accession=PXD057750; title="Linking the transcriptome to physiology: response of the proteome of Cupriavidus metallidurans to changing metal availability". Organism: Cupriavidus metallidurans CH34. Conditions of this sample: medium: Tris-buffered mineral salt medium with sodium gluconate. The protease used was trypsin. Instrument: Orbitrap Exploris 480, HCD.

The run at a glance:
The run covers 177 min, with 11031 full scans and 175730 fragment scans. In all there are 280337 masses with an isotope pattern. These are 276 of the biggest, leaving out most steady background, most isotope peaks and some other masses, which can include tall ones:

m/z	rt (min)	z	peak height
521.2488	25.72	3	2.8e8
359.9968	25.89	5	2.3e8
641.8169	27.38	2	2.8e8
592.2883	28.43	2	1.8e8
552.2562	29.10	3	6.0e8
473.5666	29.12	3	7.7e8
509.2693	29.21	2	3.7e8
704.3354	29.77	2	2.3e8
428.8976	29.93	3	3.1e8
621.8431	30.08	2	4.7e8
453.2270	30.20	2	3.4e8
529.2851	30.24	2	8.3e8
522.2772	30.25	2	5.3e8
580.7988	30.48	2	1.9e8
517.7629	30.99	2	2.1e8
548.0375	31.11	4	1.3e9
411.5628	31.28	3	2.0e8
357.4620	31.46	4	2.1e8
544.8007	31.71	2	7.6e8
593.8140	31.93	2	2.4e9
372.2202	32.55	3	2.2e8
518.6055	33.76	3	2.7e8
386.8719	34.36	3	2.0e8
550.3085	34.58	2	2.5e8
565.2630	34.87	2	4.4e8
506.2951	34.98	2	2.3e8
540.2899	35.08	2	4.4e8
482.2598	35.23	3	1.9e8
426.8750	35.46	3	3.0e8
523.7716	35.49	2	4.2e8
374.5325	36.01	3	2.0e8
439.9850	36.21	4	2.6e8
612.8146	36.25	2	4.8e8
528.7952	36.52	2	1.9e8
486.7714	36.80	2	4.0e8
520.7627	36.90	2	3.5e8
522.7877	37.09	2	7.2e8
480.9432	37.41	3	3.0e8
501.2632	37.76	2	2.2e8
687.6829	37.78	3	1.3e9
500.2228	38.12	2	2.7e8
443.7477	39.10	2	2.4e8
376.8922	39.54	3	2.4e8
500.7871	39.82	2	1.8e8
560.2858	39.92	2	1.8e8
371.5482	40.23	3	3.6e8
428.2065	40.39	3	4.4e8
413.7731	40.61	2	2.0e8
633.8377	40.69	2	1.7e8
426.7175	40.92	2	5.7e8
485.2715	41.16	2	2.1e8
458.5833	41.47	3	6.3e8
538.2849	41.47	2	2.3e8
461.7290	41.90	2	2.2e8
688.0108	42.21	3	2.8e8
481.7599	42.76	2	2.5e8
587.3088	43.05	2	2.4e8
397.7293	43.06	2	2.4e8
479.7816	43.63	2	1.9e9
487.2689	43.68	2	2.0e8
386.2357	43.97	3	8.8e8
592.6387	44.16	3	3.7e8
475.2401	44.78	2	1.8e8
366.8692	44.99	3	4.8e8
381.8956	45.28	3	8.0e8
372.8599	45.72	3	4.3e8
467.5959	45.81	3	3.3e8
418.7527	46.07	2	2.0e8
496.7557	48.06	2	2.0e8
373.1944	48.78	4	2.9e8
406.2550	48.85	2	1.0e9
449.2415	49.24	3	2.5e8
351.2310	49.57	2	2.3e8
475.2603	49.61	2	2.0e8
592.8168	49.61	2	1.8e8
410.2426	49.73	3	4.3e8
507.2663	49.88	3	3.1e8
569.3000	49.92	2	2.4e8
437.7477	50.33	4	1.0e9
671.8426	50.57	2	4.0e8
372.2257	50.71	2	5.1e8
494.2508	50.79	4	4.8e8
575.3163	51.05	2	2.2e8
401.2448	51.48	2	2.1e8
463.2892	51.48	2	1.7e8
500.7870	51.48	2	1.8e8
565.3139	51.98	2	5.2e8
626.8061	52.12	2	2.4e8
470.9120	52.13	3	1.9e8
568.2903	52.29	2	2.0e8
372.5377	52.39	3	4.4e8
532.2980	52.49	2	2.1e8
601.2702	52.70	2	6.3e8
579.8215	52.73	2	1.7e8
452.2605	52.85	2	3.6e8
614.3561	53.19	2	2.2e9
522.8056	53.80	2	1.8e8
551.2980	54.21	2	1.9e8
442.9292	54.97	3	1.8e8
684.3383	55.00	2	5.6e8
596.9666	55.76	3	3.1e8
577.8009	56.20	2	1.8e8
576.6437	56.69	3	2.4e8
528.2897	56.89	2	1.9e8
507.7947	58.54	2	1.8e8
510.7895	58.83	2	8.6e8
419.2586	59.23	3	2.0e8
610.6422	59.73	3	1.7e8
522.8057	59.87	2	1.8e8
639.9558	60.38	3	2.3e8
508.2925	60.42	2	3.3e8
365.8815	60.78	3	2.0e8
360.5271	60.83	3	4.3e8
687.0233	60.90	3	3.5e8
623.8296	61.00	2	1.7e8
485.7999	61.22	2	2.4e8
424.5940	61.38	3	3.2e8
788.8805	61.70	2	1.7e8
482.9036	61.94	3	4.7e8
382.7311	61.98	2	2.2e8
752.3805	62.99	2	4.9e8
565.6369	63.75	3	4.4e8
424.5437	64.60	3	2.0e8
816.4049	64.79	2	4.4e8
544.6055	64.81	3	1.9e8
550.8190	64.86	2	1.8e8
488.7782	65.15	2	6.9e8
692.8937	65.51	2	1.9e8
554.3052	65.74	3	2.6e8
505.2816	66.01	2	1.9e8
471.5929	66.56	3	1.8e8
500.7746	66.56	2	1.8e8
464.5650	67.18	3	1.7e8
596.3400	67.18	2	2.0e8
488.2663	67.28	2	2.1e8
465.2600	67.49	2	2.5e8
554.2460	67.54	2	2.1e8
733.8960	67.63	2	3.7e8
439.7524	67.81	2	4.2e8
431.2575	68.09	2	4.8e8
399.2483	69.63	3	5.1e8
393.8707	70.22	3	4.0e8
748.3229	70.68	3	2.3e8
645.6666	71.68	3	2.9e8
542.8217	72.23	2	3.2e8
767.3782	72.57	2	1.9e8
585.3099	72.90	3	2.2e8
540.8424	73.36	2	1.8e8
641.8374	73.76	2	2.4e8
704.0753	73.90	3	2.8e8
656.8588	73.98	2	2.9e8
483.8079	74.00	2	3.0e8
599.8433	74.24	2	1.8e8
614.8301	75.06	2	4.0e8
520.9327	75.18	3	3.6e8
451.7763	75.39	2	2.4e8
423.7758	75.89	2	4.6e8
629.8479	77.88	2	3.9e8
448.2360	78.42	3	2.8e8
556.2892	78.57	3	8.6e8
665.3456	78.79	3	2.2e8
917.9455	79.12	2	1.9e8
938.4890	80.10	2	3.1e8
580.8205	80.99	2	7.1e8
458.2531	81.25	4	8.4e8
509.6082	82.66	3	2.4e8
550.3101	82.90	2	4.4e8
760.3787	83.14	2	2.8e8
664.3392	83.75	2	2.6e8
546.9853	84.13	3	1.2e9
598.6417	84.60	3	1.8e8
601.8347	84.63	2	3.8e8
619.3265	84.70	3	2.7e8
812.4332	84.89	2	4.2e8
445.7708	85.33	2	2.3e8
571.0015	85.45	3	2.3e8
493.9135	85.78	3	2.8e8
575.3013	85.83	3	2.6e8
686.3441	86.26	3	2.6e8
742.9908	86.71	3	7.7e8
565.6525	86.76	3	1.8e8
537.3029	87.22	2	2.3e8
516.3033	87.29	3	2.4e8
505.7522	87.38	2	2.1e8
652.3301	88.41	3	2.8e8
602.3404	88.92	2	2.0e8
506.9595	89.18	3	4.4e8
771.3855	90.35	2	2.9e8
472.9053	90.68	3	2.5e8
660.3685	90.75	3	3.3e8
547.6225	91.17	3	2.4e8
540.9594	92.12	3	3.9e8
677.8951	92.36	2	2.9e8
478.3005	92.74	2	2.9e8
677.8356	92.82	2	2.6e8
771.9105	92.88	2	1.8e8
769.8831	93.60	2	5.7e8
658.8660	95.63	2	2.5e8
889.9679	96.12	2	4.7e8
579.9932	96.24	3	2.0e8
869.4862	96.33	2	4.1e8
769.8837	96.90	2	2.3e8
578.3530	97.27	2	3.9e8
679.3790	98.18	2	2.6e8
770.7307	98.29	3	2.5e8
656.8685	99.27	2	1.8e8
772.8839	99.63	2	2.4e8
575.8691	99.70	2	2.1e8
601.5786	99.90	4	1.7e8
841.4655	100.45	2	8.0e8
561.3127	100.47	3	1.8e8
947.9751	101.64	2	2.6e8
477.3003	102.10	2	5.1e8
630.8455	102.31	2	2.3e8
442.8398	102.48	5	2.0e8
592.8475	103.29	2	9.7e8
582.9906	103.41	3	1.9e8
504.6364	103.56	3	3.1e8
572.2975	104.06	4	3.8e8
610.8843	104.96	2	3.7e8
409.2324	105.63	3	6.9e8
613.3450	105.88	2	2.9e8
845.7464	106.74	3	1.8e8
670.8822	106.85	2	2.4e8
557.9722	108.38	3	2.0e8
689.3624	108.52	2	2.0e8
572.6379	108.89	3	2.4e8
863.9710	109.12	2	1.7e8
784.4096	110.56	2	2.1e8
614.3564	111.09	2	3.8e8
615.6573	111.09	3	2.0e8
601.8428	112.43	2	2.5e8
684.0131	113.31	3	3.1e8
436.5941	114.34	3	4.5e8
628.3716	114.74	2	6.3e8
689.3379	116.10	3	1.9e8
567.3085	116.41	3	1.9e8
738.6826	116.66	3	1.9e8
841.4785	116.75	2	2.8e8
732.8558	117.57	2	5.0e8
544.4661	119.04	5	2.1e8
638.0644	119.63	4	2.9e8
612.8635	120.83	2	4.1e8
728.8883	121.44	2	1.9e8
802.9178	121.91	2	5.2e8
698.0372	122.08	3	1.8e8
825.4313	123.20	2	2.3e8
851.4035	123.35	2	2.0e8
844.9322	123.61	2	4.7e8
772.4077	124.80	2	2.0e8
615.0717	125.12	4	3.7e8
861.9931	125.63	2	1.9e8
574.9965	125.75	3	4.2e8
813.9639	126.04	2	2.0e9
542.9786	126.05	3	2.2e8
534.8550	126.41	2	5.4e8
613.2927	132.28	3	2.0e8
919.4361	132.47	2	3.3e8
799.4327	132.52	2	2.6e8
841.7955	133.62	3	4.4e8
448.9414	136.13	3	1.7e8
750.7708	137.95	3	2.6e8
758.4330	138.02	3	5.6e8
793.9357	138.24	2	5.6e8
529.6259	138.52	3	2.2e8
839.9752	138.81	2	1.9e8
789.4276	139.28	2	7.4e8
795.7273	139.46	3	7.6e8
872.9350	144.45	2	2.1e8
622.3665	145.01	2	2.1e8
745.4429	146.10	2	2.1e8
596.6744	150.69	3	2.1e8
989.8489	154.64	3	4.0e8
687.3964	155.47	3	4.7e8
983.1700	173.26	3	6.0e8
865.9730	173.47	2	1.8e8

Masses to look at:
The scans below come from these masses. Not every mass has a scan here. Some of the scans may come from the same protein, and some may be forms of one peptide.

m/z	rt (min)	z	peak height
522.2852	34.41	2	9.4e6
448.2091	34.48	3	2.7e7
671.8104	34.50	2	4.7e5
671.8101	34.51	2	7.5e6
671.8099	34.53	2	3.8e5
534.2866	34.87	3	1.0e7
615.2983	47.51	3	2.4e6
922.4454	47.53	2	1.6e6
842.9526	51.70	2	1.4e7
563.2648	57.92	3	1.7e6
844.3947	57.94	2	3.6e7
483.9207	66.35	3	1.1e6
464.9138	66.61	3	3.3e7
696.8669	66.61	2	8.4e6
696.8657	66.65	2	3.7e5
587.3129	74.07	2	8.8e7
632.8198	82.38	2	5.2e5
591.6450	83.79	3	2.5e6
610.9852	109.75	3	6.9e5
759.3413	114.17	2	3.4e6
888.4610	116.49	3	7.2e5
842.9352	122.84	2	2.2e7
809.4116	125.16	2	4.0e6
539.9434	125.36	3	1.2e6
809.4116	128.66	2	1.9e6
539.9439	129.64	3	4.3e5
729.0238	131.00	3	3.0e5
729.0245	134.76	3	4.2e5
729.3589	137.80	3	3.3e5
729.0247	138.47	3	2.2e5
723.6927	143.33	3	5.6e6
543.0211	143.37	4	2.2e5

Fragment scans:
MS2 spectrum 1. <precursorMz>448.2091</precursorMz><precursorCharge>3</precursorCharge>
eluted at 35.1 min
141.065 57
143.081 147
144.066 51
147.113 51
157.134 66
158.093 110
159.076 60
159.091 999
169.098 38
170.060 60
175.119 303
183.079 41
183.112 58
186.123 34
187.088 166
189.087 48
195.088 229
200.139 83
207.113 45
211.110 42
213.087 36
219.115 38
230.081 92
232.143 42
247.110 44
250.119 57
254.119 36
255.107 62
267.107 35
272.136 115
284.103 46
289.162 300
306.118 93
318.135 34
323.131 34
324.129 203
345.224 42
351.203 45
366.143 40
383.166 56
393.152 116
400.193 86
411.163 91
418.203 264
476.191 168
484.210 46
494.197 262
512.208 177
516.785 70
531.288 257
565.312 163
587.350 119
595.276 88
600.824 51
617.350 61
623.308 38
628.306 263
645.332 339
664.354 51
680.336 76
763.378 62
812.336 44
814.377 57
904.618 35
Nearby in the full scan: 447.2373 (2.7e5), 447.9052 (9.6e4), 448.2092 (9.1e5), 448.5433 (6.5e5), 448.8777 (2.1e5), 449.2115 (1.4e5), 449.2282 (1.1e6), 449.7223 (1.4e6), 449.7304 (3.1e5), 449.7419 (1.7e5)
Ion assignments: y1-NH3 = 158.093, imm(W) = 159.091, y1 = 175.119, int. ST = 189.087, b2 = 195.088, y2-NH3 = 272.136, y2 = 289.162, b3-H2O = 306.118, b3 = 324.129, a4 = 383.166, b4-H2O = 393.152, y3-H2O = 400.193, b4 = 411.163, y3 = 418.203, b5-H2O = 494.197, b5 = 512.208, y4 = 531.288, y5-NH3 = 628.306, y5 = 645.332, b7 = 812.336, y6-NH3 = 814.377
Candidate: HGESTWNLENR
Confidence: confident
Protein: 2,3-bisphosphoglycerate-dependent phosphoglycerate mutase (gpmA, Q1LRT9)

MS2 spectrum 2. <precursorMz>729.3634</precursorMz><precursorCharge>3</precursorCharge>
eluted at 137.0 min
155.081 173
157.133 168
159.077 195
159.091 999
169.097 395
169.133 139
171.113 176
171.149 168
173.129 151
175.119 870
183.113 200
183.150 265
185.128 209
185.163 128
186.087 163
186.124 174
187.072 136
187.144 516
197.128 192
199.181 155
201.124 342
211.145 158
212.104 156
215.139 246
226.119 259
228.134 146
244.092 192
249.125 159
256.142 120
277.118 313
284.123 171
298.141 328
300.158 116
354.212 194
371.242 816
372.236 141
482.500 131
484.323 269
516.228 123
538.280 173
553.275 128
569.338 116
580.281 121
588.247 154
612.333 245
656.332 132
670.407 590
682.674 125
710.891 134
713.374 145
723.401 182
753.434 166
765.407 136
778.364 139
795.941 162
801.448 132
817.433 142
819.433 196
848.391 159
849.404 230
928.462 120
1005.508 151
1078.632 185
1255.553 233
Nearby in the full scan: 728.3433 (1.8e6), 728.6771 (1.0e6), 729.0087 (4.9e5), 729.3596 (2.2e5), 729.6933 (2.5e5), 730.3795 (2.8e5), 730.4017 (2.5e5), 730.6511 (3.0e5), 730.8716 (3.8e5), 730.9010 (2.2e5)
Ion assignments: imm(W) = 159.091, y1 = 175.119, y3++ = 186.124, a2 = 187.144, b2-H2O = 197.128, b2 = 215.139, y3-NH3 = 354.212, y3 = 371.242, y4 = 484.323, b4 = 538.280, y5 = 670.407, b6 = 765.407, y6 = 801.448
Candidate: TLWHVQDEM(+15.99)DLMWIPVR with an M+1 precursor
Confidence: possible
Competing matches: TLWHVQDEMDLM(+15.99)WIPVR with an M+1 precursor (possible)
Protein: 2,3-bisphosphoglycerate-dependent phosphoglycerate mutase (gpmA, Q1LRT9)

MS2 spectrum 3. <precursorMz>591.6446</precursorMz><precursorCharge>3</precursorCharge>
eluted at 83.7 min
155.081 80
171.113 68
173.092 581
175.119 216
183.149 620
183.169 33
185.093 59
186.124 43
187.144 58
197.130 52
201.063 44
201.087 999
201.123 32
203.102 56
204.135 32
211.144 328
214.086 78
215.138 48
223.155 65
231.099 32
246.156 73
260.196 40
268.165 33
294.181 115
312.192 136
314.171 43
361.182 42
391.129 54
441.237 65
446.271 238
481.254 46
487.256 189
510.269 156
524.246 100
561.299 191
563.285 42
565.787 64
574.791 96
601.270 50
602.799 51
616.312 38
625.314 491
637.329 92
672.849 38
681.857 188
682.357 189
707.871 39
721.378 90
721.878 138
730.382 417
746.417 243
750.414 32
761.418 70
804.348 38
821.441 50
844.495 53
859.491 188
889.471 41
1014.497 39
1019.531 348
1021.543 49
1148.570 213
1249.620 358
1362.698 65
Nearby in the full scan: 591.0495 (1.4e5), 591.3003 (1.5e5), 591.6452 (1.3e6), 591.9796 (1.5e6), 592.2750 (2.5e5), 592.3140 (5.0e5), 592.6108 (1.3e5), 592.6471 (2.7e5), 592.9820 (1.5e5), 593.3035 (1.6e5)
Ion assignments: int. VA = 171.113, a2 = 173.092, y1 = 175.119, int. IP-CO = 183.149, int. LT-CO = 187.144, int. LT-H2O = 197.130, b2 = 201.087, int. TV = 201.123, int. TE-CO = 203.102, int. IP = 211.144, int. LT = 215.138, int. TE = 231.099, y2 = 246.156, int. PLT-H2O = 294.181, int. PLT = 312.192, b3 = 314.171, int. TEC(+57.02) = 391.129, int. PLTE = 441.237, y4 = 446.271, y12+++ = 487.256, y8++ = 510.269, y5 = 561.299, y9-H2O++ = 565.787, y9++ = 574.791, y10-H2O++ = 616.312, y10++ = 625.314, y11-H2O++ = 672.849, y11++ = 681.857, y11++ iso1 = 682.357, y12-H2O++ = 721.378, y12-H2O++ iso1 = 721.878, y12++ = 730.382, y6 = 746.417, y7 = 859.491, y8 = 1019.531, y9 = 1148.570, y10 = 1249.620, y11 = 1362.698
Candidate: AEIPLTEC(+57.02)LK(+57.02)DTVAR
Confidence: probable
Protein: 2,3-bisphosphoglycerate-dependent phosphoglycerate mutase (gpmA, Q1LRT9)

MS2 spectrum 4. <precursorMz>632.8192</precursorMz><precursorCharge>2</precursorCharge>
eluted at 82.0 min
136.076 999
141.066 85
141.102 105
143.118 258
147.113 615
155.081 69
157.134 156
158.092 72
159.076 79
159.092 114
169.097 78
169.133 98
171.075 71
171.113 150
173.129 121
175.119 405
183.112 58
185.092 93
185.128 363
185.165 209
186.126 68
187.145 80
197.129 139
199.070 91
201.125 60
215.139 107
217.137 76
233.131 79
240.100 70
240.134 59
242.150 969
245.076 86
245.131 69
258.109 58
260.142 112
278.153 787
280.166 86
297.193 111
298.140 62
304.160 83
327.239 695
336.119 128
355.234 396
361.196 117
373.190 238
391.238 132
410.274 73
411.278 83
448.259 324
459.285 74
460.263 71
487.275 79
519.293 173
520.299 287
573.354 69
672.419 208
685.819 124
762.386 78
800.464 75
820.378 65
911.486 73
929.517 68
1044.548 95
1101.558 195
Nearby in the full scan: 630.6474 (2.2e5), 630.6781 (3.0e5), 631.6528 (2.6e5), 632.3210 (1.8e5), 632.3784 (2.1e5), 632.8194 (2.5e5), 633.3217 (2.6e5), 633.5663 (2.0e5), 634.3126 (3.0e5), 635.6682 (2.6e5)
Ion assignments: imm(Y) = 136.076, y1-NH3 = 158.092, imm(W) = 159.092, y1 = 175.119, b3 = 336.119, y2 = 361.196, y3 = 460.263, y4 = 573.354, y5 = 672.419, y6 = 800.464, y7 = 929.517, y8 = 1044.548, y9 = 1101.558
Candidate: YGDEQVLVWR
Confidence: confident
Protein: 2,3-bisphosphoglycerate-dependent phosphoglycerate mutase (gpmA, Q1LRT9)

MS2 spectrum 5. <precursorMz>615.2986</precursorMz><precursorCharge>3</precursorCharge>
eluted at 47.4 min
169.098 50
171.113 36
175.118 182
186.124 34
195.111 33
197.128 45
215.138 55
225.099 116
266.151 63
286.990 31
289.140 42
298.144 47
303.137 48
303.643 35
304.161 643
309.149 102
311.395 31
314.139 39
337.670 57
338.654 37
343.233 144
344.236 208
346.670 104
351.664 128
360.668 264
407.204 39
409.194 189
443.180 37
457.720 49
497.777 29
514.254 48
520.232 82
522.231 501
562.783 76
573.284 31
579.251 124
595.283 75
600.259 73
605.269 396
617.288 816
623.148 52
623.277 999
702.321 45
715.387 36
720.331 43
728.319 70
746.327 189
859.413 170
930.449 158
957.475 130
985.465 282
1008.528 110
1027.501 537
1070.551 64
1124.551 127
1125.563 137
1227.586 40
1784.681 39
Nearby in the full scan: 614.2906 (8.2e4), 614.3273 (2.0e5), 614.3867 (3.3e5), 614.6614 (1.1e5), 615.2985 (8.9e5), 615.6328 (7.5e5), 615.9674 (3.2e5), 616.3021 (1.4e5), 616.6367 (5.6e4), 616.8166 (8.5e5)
Ion assignments: int. PA = 169.098, y1 = 175.118, int. PP = 195.111, int. PPA = 266.151, b5-H2O++ = 303.137, y2 = 304.161, y5++ = 309.149, b6-H2O++ = 351.664, b6++ = 360.668, b3 = 407.204, b7++ = 409.194, b8++ = 457.720, y9++ = 514.254, y4 = 520.232, b4 = 522.231, y10++ = 562.783, a5 = 595.283, y5-NH3 = 600.259, b5-H2O = 605.269, y5 = 617.288, b5 = 623.277, b6-H2O = 702.321, b6 = 720.331, y6-H2O = 728.319, y6 = 746.327, y7 = 859.413, y8 = 930.449, a9 = 957.475, b9 = 985.465, y9 = 1027.501, y10 = 1124.551, y10 iso1 = 1125.563, b11 = 1227.586
Candidate: RSYDTPPPALEPTDER
Confidence: confident
Protein: 2,3-bisphosphoglycerate-dependent phosphoglycerate mutase (gpmA, Q1LRT9)

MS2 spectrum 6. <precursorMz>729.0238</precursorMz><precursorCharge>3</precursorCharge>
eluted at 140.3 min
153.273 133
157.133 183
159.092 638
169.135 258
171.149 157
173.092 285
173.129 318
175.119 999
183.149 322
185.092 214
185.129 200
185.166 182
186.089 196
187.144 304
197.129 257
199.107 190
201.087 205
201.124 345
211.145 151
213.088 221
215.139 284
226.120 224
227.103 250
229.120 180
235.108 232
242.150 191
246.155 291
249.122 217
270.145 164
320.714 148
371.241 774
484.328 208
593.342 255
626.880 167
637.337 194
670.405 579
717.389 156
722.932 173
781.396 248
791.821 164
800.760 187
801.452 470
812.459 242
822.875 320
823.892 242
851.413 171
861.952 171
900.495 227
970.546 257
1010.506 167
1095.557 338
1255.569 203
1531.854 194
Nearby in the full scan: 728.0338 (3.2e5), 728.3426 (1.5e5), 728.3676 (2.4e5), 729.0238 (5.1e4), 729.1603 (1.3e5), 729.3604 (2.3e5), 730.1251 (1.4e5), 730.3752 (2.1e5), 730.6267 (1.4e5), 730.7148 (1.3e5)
Ion assignments: imm(W) = 159.092, y1 = 175.119, a2 = 187.144, b2-H2O = 197.129, b2 = 215.139, y3 = 371.241, y4 = 484.328, b5 = 637.337, y5 = 670.405, y6 = 801.452
Candidate: TLWHVQDEM(+15.99)DLMWIPVR
Confidence: probable
Protein: 2,3-bisphosphoglycerate-dependent phosphoglycerate mutase (gpmA, Q1LRT9)

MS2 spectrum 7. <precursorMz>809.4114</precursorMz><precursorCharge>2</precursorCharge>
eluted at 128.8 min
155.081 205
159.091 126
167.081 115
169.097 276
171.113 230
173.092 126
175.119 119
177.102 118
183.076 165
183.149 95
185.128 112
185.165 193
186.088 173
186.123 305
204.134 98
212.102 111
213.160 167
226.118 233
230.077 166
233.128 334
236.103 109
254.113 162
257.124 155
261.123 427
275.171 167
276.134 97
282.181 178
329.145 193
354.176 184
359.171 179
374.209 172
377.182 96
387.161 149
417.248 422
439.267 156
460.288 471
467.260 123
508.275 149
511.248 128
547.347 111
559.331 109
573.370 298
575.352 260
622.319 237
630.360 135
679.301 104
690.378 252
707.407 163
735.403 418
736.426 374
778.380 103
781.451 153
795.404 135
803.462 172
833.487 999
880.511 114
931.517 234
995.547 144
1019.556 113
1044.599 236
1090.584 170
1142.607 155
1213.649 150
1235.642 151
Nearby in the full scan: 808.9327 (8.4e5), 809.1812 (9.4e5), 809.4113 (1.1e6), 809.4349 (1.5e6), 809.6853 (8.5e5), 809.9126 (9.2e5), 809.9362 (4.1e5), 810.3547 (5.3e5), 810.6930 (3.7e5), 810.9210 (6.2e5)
Ion assignments: a2 = 173.092, b2-H2O = 183.076, b4-H2O = 387.161, y5 = 547.347, y7 = 781.451, y8 = 880.511, y9 = 995.547, y10 = 1142.607, y11 = 1213.649
Candidate: EAGFAFDVAYTSVLK
Confidence: probable
Protein: 2,3-bisphosphoglycerate-dependent phosphoglycerate mutase (gpmA, Q1LRT9)

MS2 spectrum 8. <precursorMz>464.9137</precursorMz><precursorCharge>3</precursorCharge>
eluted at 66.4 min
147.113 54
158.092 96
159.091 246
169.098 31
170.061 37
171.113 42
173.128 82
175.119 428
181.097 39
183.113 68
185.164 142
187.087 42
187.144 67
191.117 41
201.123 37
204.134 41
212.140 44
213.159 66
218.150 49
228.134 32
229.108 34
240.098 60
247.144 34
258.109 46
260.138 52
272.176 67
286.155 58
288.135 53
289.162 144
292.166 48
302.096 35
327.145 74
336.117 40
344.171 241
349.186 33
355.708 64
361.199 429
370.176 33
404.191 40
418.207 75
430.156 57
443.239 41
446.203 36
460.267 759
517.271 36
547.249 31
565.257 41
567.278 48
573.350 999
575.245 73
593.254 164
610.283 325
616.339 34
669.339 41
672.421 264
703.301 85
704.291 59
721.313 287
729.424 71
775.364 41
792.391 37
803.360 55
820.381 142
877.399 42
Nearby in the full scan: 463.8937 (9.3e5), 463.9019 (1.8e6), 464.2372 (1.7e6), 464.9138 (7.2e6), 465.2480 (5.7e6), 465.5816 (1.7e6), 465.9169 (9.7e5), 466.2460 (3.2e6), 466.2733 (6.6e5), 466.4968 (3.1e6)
Against scan 4, this peptide measures about 128.10 Da heavier. Shared peaks include scan 4's y1, y2, y3, y4 and y5.
Ion assignments: y1-NH3 = 158.092, imm(W) = 159.091, y1 = 175.119, int. VL-CO = 185.164, int. VL = 213.159, int. QV = 228.134, int. EQ-H2O = 240.098, int. EQ = 258.109, int. VW = 286.155, b2 = 292.166, int. GDE = 302.096, int. YGD = 336.117, y2-NH3 = 344.171, b3 = 349.186, y2 = 361.199, int. GDEQ = 430.156, y3-NH3 = 443.239, b4-H2O = 446.203, y3 = 460.267, a5 = 565.257, y4 = 573.350, b5-H2O = 575.245, b5 = 593.254, y5 = 672.421, b6-H2O = 703.301, b6-NH3 = 704.291, b6 = 721.313, a7 = 792.391, b7-NH3 = 803.360, b7 = 820.381
Candidate: KYGDEQVLVWR
Confidence: confident
Protein: 2,3-bisphosphoglycerate-dependent phosphoglycerate mutase (gpmA, Q1LRT9)

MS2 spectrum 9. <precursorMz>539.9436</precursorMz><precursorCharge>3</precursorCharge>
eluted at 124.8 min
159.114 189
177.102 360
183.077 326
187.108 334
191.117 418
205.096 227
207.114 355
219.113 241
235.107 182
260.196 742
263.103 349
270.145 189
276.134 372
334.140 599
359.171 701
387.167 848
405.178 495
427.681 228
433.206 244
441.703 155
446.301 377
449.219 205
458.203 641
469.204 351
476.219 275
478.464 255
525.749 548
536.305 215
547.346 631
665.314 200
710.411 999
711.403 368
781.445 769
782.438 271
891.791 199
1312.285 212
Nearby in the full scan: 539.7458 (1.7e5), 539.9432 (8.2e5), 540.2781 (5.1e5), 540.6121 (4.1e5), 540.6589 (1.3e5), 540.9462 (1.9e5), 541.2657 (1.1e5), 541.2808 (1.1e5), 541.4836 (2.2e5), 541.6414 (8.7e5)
Ion assignments: int. SV-CO = 159.114, int. GF-CO = 177.102, b2-H2O = 183.077, int. SV = 187.108, int. FA-CO = 191.117, int. GF = 205.096, int. AY-CO = 207.114, int. FA = 219.113, int. AY = 235.107, y2 = 260.196, int. FD = 263.103, int. AGF = 276.134, int. AFD = 334.140, b4-H2O = 387.167, b4 = 405.178, y4 = 446.301, b5-H2O = 458.203, b5 = 476.219, y5 = 547.346, y6 = 710.411, y7 = 781.445
Candidate: EAGFAFDVAYTSVLK
Confidence: confident
Protein: 2,3-bisphosphoglycerate-dependent phosphoglycerate mutase (gpmA, Q1LRT9)

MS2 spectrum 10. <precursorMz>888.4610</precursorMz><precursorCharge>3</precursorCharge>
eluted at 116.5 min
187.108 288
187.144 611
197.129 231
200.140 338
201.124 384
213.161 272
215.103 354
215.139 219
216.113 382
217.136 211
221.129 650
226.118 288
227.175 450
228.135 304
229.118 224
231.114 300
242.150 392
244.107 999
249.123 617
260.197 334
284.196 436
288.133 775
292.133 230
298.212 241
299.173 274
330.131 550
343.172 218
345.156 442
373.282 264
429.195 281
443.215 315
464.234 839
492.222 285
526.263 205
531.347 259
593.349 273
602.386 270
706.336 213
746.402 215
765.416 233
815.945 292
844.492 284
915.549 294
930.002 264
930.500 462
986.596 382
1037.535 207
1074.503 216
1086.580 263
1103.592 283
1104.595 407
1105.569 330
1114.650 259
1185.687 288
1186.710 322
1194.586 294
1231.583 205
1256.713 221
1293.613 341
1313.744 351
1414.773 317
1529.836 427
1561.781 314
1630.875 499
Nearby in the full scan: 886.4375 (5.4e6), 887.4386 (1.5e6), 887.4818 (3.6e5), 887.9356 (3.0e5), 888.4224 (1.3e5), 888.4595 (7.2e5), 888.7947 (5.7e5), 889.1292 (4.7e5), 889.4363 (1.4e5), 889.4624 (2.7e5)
Ion assignments: int. VD-CO = 187.108, y3++ = 187.144, int. LT-H2O = 197.129, int. DL-CO = 201.124, int. VD = 215.103, int. LT = 215.139, int. GW-CO = 216.113, a2 = 221.129, int. LL = 227.175, int. DL = 229.118, b2-H2O = 231.114, int. GW = 244.107, b2 = 249.123, y2 = 260.197, b3-H2O = 288.133, int. DVD = 330.131, int. TGW = 345.156, y3 = 373.282, int. VDVD = 429.195, int. DVDL = 443.215, b4 = 492.222, y5 = 531.347, y11++ = 593.349, y6 = 602.386, y15++ = 765.416, y16++ = 815.945, y8 = 915.549, y18++ = 930.002, y18++ iso1 = 930.500, y9 = 986.596, y21++ = 1086.580, y10 = 1114.650, y11 = 1185.687, b11-H2O = 1231.583, y12 = 1256.713, y13 = 1313.744, y14 = 1414.773, y15 = 1529.836, y16 = 1630.875
Candidate: FTGWVDVDLTDTGAAQAK(+57.02)QAGTLLK
Confidence: likely
Protein: 2,3-bisphosphoglycerate-dependent phosphoglycerate mutase (gpmA, Q1LRT9), if the peptide is right

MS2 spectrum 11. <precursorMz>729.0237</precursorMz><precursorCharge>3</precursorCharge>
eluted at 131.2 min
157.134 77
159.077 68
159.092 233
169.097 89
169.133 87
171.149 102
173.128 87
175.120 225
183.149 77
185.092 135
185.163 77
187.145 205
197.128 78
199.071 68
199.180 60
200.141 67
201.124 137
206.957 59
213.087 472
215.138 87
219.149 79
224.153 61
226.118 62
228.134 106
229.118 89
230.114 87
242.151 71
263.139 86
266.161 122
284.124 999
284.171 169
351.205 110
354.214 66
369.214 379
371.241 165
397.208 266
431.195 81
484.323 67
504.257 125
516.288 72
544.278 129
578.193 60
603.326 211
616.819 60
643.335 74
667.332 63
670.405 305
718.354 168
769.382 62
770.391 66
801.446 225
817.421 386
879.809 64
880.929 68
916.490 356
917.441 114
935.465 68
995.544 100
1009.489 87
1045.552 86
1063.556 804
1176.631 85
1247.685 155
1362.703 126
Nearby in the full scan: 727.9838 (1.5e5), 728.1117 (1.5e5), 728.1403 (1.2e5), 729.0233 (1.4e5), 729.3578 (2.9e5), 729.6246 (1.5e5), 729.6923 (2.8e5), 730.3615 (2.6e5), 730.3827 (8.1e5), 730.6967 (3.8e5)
The same precursor as scan 6, but 9 min earlier. Recurring here: scan 6's b2, y1, y3, y4, y5 and y6.
Ion assignments: imm(W) = 159.092, y1 = 175.120, a2 = 187.145, b2-H2O = 197.128, b2 = 215.138, y3-NH3 = 354.214, y3 = 371.241, y4 = 484.323, y5 = 670.405, y6 = 801.446
Candidate: TLWHVQDEM(+15.99)DLMWIPVR
Confidence: likely
Competing matches: TLWHVQDEMDLM(+15.99)WIPVR (unlikely)
Protein: 2,3-bisphosphoglycerate-dependent phosphoglycerate mutase (gpmA, Q1LRT9)

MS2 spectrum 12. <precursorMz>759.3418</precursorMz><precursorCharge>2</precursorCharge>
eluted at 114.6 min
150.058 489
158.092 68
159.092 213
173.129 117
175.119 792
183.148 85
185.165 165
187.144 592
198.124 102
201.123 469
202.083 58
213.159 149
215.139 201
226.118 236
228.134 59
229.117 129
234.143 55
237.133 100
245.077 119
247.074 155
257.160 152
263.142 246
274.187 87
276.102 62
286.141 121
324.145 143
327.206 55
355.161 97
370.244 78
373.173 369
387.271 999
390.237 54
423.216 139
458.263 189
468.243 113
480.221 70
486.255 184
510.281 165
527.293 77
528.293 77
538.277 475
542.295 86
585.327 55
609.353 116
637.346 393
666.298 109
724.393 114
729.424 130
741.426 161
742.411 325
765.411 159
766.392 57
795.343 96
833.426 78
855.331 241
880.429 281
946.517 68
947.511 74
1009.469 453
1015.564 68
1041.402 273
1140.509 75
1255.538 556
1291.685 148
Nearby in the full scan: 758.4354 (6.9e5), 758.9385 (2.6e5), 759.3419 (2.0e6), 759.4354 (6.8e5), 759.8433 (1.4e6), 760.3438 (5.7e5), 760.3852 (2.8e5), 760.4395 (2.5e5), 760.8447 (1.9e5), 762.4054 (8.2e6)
Ion assignments: y1 = 150.058, imm(W) = 159.092, a2 = 187.144, b2 = 215.139, y2 = 263.142, int. WHV = 423.216, int. HVQD = 480.221, a4 = 510.281, b4 = 538.277, a5 = 609.353, b5 = 637.346, b6 = 765.411, b7 = 880.429, b8 = 1009.469, b9 = 1140.509, b10 = 1255.538
Candidate: TLWHVQDEMDLM
Confidence: confident
Protein: 2,3-bisphosphoglycerate-dependent phosphoglycerate mutase (gpmA, Q1LRT9)

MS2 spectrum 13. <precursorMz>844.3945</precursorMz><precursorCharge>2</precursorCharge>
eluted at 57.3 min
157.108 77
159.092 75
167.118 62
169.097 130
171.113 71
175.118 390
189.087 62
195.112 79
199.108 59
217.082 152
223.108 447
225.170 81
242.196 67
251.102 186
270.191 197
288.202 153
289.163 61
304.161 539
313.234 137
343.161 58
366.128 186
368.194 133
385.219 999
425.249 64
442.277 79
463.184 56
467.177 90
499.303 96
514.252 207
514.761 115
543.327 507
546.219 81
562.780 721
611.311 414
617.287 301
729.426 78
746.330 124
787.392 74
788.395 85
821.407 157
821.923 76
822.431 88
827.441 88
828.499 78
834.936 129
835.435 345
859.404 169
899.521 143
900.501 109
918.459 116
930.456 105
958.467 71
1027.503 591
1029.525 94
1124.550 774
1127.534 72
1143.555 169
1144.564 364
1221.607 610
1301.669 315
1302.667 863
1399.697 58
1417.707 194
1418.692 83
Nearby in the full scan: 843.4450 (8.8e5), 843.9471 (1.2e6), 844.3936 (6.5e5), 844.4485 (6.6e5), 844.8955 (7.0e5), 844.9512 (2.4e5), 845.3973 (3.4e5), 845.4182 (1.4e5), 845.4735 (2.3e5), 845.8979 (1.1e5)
Compared with scan 5, this peptide measures about 156.10 Da lighter. Recurring here: that scan's y2, y5, y6, y8, y9, y9++, y10 and y10++. Shifted by that mass: scan 5's b3 to 251.102 (b2 here), b4 to 366.128 (b3 here), b5 to 467.177 (b4 here).
Ion assignments: y1-H2O = 157.108, int. PP-CO = 167.118, int. PA = 169.097, int. TP-CO = 171.113, y1 = 175.118, int. DT-CO = 189.087, int. PP = 195.112, int. TP = 199.108, int. DT = 217.082, a2 = 223.108, b2 = 251.102, y2 = 304.161, b3 = 366.128, b4 = 467.177, y9++ = 514.252, b5-H2O = 546.219, y10++ = 562.780, y11++ = 611.311, y5 = 617.287, y6 = 746.330, y8 = 930.456, y9 = 1027.503, y10 = 1124.550, y11 = 1221.607
Candidate: SYDTPPPALEPTDER
Confidence: confident
Protein: 2,3-bisphosphoglycerate-dependent phosphoglycerate mutase (gpmA, Q1LRT9)

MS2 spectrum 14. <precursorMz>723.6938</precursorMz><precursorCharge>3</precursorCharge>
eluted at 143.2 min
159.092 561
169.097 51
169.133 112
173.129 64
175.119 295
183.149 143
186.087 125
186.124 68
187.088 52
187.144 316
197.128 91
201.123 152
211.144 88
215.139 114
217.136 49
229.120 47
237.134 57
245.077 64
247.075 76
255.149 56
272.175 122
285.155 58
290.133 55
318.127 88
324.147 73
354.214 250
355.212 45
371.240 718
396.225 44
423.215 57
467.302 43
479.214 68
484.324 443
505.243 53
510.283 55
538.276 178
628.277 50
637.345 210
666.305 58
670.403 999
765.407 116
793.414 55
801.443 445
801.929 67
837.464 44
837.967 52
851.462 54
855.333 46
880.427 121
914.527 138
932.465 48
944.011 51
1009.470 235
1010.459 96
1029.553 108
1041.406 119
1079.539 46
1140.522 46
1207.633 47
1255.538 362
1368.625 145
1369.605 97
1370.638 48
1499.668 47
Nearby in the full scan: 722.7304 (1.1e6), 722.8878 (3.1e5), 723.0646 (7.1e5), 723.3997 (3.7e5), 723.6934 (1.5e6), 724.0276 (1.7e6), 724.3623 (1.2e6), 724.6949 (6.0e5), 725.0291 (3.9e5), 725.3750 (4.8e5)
Against scan 6, the neutral mass is about 15.99 Da lighter. Shared peaks include that scan's b2, b5, y1, y3, y4, y5 and y6.
Ion assignments: imm(W) = 159.092, y1 = 175.119, int. IP-CO = 183.149, y3++ = 186.124, a2 = 187.144, b2-H2O = 197.128, int. DL-CO = 201.123, int. IP = 211.144, b2 = 215.139, int. DL = 229.120, int. HV = 237.134, int. DE = 245.077, int. MD = 247.075, int. MW-CO = 290.133, int. MW = 318.127, int. WH = 324.147, y3-NH3 = 354.214, y3 = 371.240, int. WHV = 423.215, y4-NH3 = 467.302, y4 = 484.324, b8++ = 505.243, a4 = 510.283, b4 = 538.276, b10++ = 628.277, b5 = 637.345, y5 = 670.403, b6 = 765.407, y6 = 801.443, b7 = 880.427, y7 = 914.527, b8 = 1009.470, y8 = 1029.553, b9 = 1140.522, b10 = 1255.538, b11 = 1368.625, b12 = 1499.668
Candidate: TLWHVQDEMDLMWIPVR
Confidence: confident
Protein: 2,3-bisphosphoglycerate-dependent phosphoglycerate mutase (gpmA, Q1LRT9)

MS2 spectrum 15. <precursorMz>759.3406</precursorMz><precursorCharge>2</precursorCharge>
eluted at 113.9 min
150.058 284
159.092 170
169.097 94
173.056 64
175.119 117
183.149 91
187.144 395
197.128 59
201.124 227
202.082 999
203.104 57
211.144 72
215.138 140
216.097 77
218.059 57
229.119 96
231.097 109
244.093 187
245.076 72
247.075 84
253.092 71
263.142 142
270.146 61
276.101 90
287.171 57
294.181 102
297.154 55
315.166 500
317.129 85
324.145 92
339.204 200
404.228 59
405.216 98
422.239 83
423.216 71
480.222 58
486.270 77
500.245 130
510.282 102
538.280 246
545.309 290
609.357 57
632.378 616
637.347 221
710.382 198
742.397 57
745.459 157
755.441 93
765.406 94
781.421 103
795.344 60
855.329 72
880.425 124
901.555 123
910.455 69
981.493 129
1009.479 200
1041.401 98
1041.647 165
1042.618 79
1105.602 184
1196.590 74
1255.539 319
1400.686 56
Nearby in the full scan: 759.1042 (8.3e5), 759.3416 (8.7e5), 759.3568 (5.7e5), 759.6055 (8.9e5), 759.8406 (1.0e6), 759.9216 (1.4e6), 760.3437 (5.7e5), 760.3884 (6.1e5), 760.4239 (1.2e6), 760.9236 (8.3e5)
The same precursor as scan 12. Shared peaks include that scan's b4, b5, b6, b7, b8, b10, y1 and y2.
Ion assignments: y1 = 150.058, imm(W) = 159.092, a2 = 187.144, b2-H2O = 197.128, b2 = 215.138, y2 = 263.142, int. WHV = 423.216, int. HVQD = 480.222, a4 = 510.282, b4 = 538.280, b5 = 637.347, b6 = 765.406, b7 = 880.425, b8 = 1009.479, b10 = 1255.539
Candidate: TLWHVQDEMDLM
Confidence: confident
Protein: 2,3-bisphosphoglycerate-dependent phosphoglycerate mutase (gpmA, Q1LRT9)

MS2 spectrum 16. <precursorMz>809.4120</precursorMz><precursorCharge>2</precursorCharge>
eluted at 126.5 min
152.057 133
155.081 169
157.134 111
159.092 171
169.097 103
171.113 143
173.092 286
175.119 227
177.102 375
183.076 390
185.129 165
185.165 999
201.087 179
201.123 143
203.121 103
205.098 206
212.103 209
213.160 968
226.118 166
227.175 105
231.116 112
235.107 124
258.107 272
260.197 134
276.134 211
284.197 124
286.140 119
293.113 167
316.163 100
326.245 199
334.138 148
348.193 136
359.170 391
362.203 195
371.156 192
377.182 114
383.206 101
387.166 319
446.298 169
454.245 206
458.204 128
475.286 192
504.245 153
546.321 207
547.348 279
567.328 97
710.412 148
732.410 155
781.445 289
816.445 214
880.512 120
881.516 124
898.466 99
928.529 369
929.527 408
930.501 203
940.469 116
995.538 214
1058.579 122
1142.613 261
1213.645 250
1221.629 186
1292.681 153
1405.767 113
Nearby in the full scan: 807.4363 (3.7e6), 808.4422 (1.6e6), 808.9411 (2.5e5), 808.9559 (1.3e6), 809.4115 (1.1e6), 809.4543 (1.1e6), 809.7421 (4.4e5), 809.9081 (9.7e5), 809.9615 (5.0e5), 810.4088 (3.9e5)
The same neutral mass as scan 9, at another charge, but 2 min later. The peaks in common include scan 9's y2, y4, y5, y6 and y7.
Ion assignments: a2 = 173.092, b2-H2O = 183.076, b2 = 201.087, b3 = 258.107, y2 = 260.197, int. AGF = 276.134, int. DVA = 286.140, int. AFD = 334.138, b4-H2O = 387.166, y4 = 446.298, b5-H2O = 458.204, y5 = 547.348, y6 = 710.412, y7 = 781.445, y8 = 880.512, y8 iso1 = 881.516, y9 = 995.538, y10 = 1142.613, y11 = 1213.645
Candidate: EAGFAFDVAYTSVLK
Confidence: confident
Protein: 2,3-bisphosphoglycerate-dependent phosphoglycerate mutase (gpmA, Q1LRT9)

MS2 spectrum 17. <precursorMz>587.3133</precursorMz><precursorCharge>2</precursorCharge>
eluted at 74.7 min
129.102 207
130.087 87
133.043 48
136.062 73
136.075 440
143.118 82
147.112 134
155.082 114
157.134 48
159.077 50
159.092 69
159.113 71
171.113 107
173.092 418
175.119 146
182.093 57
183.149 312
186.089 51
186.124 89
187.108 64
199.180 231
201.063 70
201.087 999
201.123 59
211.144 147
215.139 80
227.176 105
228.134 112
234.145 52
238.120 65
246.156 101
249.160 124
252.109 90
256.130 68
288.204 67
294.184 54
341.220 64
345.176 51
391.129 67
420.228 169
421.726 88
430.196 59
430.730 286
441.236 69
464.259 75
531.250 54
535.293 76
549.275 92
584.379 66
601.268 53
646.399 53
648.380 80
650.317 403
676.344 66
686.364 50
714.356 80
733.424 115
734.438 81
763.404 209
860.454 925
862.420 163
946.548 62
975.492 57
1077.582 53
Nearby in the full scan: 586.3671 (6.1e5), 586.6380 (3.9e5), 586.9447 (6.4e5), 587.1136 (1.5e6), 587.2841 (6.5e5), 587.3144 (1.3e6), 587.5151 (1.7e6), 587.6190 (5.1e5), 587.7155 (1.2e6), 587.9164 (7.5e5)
Against scan 3, the neutral mass is about 599.30 Da lighter. Recurring here: that scan's b2. Shifted by that mass, divided by the ion's charge: that scan's y6 to 147.112 (y1 here), y8 to 420.228 (y3 here), y10 to 650.317 (y5 here), y11 to 763.404 (y6 here), y12++ to 430.730 (y7++ here).
Ion assignments: y1-H2O = 129.102, y1-NH3 = 130.087, imm(C(cam)) = 133.043, y1 = 147.112, a2 = 173.092, int. IP-CO = 183.149, b2 = 201.087, int. IP = 211.144, int. LT = 215.139, int. TEC(+57.02) = 391.129, y3 = 420.228, y7-H2O++ = 421.726, y7++ = 430.730, int. PLTE = 441.236, int. PLTEC(+57.02) = 601.268, y5 = 650.317, y6 = 763.404, y7 = 860.454
Candidate: AEIPLTEC(+57.02)LK
Confidence: confident
Protein: 2,3-bisphosphoglycerate-dependent phosphoglycerate mutase (gpmA, Q1LRT9)

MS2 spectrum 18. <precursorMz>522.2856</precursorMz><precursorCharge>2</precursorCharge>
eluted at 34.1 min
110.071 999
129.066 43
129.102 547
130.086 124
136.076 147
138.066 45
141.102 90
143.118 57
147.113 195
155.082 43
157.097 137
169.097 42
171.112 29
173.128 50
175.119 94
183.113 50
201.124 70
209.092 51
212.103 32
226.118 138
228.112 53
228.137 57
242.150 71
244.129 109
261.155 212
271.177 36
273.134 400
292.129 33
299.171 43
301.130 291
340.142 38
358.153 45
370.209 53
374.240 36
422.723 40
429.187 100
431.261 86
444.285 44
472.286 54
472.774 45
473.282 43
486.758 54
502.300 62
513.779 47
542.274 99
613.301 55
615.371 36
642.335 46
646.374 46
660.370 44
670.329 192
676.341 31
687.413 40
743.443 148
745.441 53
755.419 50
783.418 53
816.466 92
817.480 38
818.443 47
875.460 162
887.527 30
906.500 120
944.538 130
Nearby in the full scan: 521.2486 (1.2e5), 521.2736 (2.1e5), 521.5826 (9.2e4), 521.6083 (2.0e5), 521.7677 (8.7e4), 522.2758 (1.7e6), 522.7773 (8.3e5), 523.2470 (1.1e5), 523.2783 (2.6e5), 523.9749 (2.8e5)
Ion assignments: imm(H) = 110.071, int. GA = 129.066, y1-H2O = 129.102, y1-NH3 = 130.086, imm(Y) = 136.076, int. GL-CO = 143.118, y1 = 147.113, int. GL = 171.112, int. GAL = 242.150, y2-NH3 = 244.129, y2 = 261.155, a2 = 273.134, int. YGA = 292.129, b2 = 301.130, b3-H2O = 340.142, b3 = 358.153, y3 = 374.240, b4 = 429.187, y4 = 431.261, y5 = 502.300, p-NH3++ = 513.779, b5 = 542.274, b6 = 613.301, y6 = 615.371, a7 = 642.335, b7 = 670.329, y8 = 743.443, a8 = 755.419, b8 = 783.418, y9 = 906.500
Candidate: HYGALAGLNK
Confidence: confident
Protein: 2,3-bisphosphoglycerate-dependent phosphoglycerate mutase (gpmA, Q1LRT9)

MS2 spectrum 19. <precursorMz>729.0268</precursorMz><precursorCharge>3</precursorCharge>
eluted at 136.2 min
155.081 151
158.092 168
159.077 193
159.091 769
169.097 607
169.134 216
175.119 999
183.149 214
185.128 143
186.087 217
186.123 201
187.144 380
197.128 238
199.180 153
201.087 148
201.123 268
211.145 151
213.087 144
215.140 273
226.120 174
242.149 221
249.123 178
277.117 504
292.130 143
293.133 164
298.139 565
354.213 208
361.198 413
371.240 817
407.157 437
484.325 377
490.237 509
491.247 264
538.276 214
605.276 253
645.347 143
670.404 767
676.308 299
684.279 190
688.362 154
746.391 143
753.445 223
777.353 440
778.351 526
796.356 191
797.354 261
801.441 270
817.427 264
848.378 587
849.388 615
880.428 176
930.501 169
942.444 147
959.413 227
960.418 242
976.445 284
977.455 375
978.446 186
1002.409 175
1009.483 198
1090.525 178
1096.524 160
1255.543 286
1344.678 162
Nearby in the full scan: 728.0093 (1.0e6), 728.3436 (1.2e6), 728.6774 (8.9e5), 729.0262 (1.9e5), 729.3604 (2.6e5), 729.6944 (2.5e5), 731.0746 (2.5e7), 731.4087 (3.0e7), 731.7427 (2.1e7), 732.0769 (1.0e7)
Same precursor as scan 6, but 4 min earlier. A modification may sit on another residue here, which would move the fragments between the two sites. Recurring here: scan 6's b2, y1, y3, y4 and y5.
Ion assignments: y1-NH3 = 158.092, imm(W) = 159.091, y1 = 175.119, y3++ = 186.123, a2 = 187.144, b2-H2O = 197.128, b2 = 215.140, y3-NH3 = 354.213, y3 = 371.240, y4 = 484.325, b4 = 538.276, y5 = 670.404, b11-NH3++ = 676.308, y6-CH4SO = 753.445, b7 = 880.428, y15-NH3++ = 977.455, b8 = 1009.483, b10 = 1255.543
Candidate: TLWHVQDEMDLM(+15.99)WIPVR
Confidence: likely
Competing matches: TLWHVQDEM(+15.99)DLMWIPVR (unlikely)
Protein: 2,3-bisphosphoglycerate-dependent phosphoglycerate mutase (gpmA, Q1LRT9)

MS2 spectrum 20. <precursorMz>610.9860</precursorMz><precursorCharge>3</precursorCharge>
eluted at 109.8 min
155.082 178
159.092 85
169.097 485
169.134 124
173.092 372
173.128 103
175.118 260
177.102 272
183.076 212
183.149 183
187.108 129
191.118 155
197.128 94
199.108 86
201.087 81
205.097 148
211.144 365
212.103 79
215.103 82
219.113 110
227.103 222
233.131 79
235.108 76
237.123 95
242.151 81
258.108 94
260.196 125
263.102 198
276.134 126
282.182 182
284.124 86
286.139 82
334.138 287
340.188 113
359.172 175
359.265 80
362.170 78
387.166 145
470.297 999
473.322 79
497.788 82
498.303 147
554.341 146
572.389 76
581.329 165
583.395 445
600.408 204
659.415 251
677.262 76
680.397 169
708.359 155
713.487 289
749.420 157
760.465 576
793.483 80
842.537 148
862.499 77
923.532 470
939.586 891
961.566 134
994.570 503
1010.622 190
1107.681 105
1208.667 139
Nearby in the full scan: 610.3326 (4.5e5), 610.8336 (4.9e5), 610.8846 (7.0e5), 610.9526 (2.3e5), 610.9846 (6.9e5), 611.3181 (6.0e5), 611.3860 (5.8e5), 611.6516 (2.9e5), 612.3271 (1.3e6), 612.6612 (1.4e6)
Relative to scan 16, this peptide measures about 213.13 Da heavier. Recurring here: scan 16's b2 and b3. Moved by the same mass: scan 16's y2 to 473.322 (y3 here), y4 to 659.415 (y5 here), y5 to 760.465 (y6 here), y6 to 923.532 (y7 here), y7 to 994.570 (y8 here).
Ion assignments: a2 = 173.092, y1 = 175.118, b2-H2O = 183.076, b2 = 201.087, b3 = 258.108, int. AGF = 276.134, int. DVA = 286.139, int. AFD = 334.138, int. FDV = 362.170, b4-H2O = 387.166, y3 = 473.322, y8++ = 497.788, y4 = 572.389, y5 = 659.415, y6 = 760.465, y7 = 923.532, y8 = 994.570, y10 = 1208.667
Candidate: EAGFAFDVAYTSVLK(+57.02)R
Confidence: likely
Protein: 2,3-bisphosphoglycerate-dependent phosphoglycerate mutase (gpmA, Q1LRT9), if the peptide is right

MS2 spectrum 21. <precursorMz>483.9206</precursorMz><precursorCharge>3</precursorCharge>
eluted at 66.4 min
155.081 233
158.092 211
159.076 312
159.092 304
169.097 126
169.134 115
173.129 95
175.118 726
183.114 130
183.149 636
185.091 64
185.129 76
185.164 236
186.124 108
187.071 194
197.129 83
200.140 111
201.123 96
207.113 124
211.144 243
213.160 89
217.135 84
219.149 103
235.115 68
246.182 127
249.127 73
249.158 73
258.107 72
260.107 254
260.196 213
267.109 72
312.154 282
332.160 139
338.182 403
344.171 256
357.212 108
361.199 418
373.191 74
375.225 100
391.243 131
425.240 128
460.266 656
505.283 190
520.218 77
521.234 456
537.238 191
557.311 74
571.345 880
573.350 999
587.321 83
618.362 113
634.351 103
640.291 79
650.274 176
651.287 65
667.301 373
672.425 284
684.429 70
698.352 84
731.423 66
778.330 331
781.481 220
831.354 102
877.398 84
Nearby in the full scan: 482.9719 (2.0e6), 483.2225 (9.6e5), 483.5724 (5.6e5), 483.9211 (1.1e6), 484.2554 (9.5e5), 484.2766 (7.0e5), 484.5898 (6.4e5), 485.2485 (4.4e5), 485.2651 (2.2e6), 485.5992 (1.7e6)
Compared with scan 8, this peptide measures about 57.02 Da heavier. Shared peaks include scan 8's y1, y2, y3, y4 and y5. Shifted by that mass: that scan's b5 to 650.274, b6 to 778.330, b7 to 877.398.
Ion assignments: y1-NH3 = 158.092, imm(W) = 159.092, y1 = 175.118, b2-NH3 = 332.160, y2-NH3 = 344.171, y2 = 361.199, y3 = 460.266, b4 = 521.234, y4 = 573.350, b5 = 650.274, y5 = 672.425, b6 = 778.330, b7 = 877.398
Candidate: K(+57.02)YGDEQVLVWR
Confidence: likely
Competing matches: (+57.02)-KYGDEQVLVWR (unlikely)
Protein: 2,3-bisphosphoglycerate-dependent phosphoglycerate mutase (gpmA, Q1LRT9)

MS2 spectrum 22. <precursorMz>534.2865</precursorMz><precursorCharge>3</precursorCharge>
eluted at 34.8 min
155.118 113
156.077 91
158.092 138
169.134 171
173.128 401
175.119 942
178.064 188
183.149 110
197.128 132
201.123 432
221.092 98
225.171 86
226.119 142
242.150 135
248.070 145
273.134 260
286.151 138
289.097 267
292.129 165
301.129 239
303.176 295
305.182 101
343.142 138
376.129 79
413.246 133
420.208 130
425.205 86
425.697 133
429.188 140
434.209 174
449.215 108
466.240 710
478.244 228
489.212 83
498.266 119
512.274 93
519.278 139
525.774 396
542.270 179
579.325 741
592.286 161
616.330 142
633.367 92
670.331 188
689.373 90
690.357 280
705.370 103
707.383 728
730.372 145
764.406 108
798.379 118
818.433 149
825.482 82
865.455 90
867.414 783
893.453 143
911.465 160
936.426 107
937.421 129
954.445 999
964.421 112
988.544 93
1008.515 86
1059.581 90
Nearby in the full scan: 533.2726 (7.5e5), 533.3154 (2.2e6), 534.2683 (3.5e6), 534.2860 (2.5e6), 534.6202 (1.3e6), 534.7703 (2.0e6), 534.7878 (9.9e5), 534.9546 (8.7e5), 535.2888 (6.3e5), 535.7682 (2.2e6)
Ion assignments: y2-NH3 = 201.123, a2 = 273.134, b2 = 301.129, b4 = 429.188, y5 = 519.278, b5 = 542.270, b7 = 670.331, y7 = 818.433, y9 = 988.544, y10 = 1059.581
Candidate: HYGALAGLNK(+57.02)AETAK
Confidence: possible
Protein: 2,3-bisphosphoglycerate-dependent phosphoglycerate mutase (gpmA, Q1LRT9), if the peptide is right

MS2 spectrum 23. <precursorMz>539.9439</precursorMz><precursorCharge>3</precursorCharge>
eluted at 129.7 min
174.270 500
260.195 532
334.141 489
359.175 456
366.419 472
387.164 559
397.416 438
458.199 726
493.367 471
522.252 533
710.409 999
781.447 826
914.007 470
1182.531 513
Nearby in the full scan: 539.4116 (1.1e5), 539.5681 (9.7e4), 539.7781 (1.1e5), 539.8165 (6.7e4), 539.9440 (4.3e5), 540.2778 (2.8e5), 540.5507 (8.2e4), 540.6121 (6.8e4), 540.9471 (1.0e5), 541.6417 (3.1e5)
Same neutral mass as scan 16, at another charge, but 3 min later. The peaks in common include that scan's y2, y6 and y7.
Ion assignments: y2 = 260.195, int. AFD = 334.141, b4-H2O = 387.164, b5-H2O = 458.199, y6 = 710.409, y7 = 781.447
Candidate: EAGFAFDVAYTSVLK
Confidence: possible
Protein: 2,3-bisphosphoglycerate-dependent phosphoglycerate mutase (gpmA, Q1LRT9), if the peptide is right

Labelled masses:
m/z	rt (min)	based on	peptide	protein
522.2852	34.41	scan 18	HYGALAGLNK	gpmA
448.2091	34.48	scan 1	HGESTWNLENR	gpmA
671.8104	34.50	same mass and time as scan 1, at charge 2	HGESTWNLENR	gpmA
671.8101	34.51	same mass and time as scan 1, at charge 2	HGESTWNLENR	gpmA
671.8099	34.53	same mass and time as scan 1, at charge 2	HGESTWNLENR	gpmA
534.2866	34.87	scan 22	HYGALAGLNK(+57.02)AETAK (only a guess)	gpmA, if the peptide is right
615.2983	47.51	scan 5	RSYDTPPPALEPTDER	gpmA
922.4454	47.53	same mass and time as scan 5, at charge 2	RSYDTPPPALEPTDER	gpmA
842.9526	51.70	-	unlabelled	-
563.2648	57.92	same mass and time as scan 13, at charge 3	SYDTPPPALEPTDER	gpmA
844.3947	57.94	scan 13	SYDTPPPALEPTDER	gpmA
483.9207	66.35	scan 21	K(+57.02)YGDEQVLVWR (site uncertain)	gpmA
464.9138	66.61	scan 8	KYGDEQVLVWR	gpmA
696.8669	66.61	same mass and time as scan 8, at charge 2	KYGDEQVLVWR	gpmA
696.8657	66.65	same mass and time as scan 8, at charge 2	KYGDEQVLVWR	gpmA
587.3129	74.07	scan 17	AEIPLTEC(+57.02)LK	gpmA
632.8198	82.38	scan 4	YGDEQVLVWR	gpmA
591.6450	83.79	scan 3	AEIPLTEC(+57.02)LK(+57.02)DTVAR	gpmA
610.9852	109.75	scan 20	EAGFAFDVAYTSVLK(+57.02)R (uncertain)	gpmA, if the peptide is right
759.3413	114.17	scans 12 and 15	TLWHVQDEMDLM	gpmA
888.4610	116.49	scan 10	FTGWVDVDLTDTGAAQAK(+57.02)QAGTLLK (uncertain)	gpmA, if the peptide is right
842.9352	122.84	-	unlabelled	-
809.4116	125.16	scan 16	EAGFAFDVAYTSVLK	gpmA
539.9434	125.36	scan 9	EAGFAFDVAYTSVLK	gpmA
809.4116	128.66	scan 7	EAGFAFDVAYTSVLK	gpmA
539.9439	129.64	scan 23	EAGFAFDVAYTSVLK (uncertain)	gpmA, if the peptide is right
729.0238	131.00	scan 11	TLWHVQDEM(+15.99)DLMWIPVR (site uncertain)	gpmA
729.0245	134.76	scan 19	TLWHVQDEMDLM(+15.99)WIPVR (site uncertain)	gpmA
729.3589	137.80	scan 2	TLWHVQDEM(+15.99)DLMWIPVR with an M+1 precursor (site uncertain)	gpmA
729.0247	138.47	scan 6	TLWHVQDEM(+15.99)DLMWIPVR	gpmA
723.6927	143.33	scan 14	TLWHVQDEMDLMWIPVR	gpmA
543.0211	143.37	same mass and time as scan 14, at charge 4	TLWHVQDEMDLMWIPVR	gpmA

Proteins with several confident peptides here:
- Scans 1, 2, 3, 4, 5, 6, 7, 8, 9, 11, 12, 13, 14, 15, 16, 17, 18, 19 and 21: 11 peptides of 2,3-bisphosphoglycerate-dependent phosphoglycerate mutase (gpmA, Q1LRT9). These scans cover residues 9-19, 45-59, 64-80, 89-98, 104-130 and 144-158 of its 248 residues. Scans 10, 20, 22 and 23 may belong here too.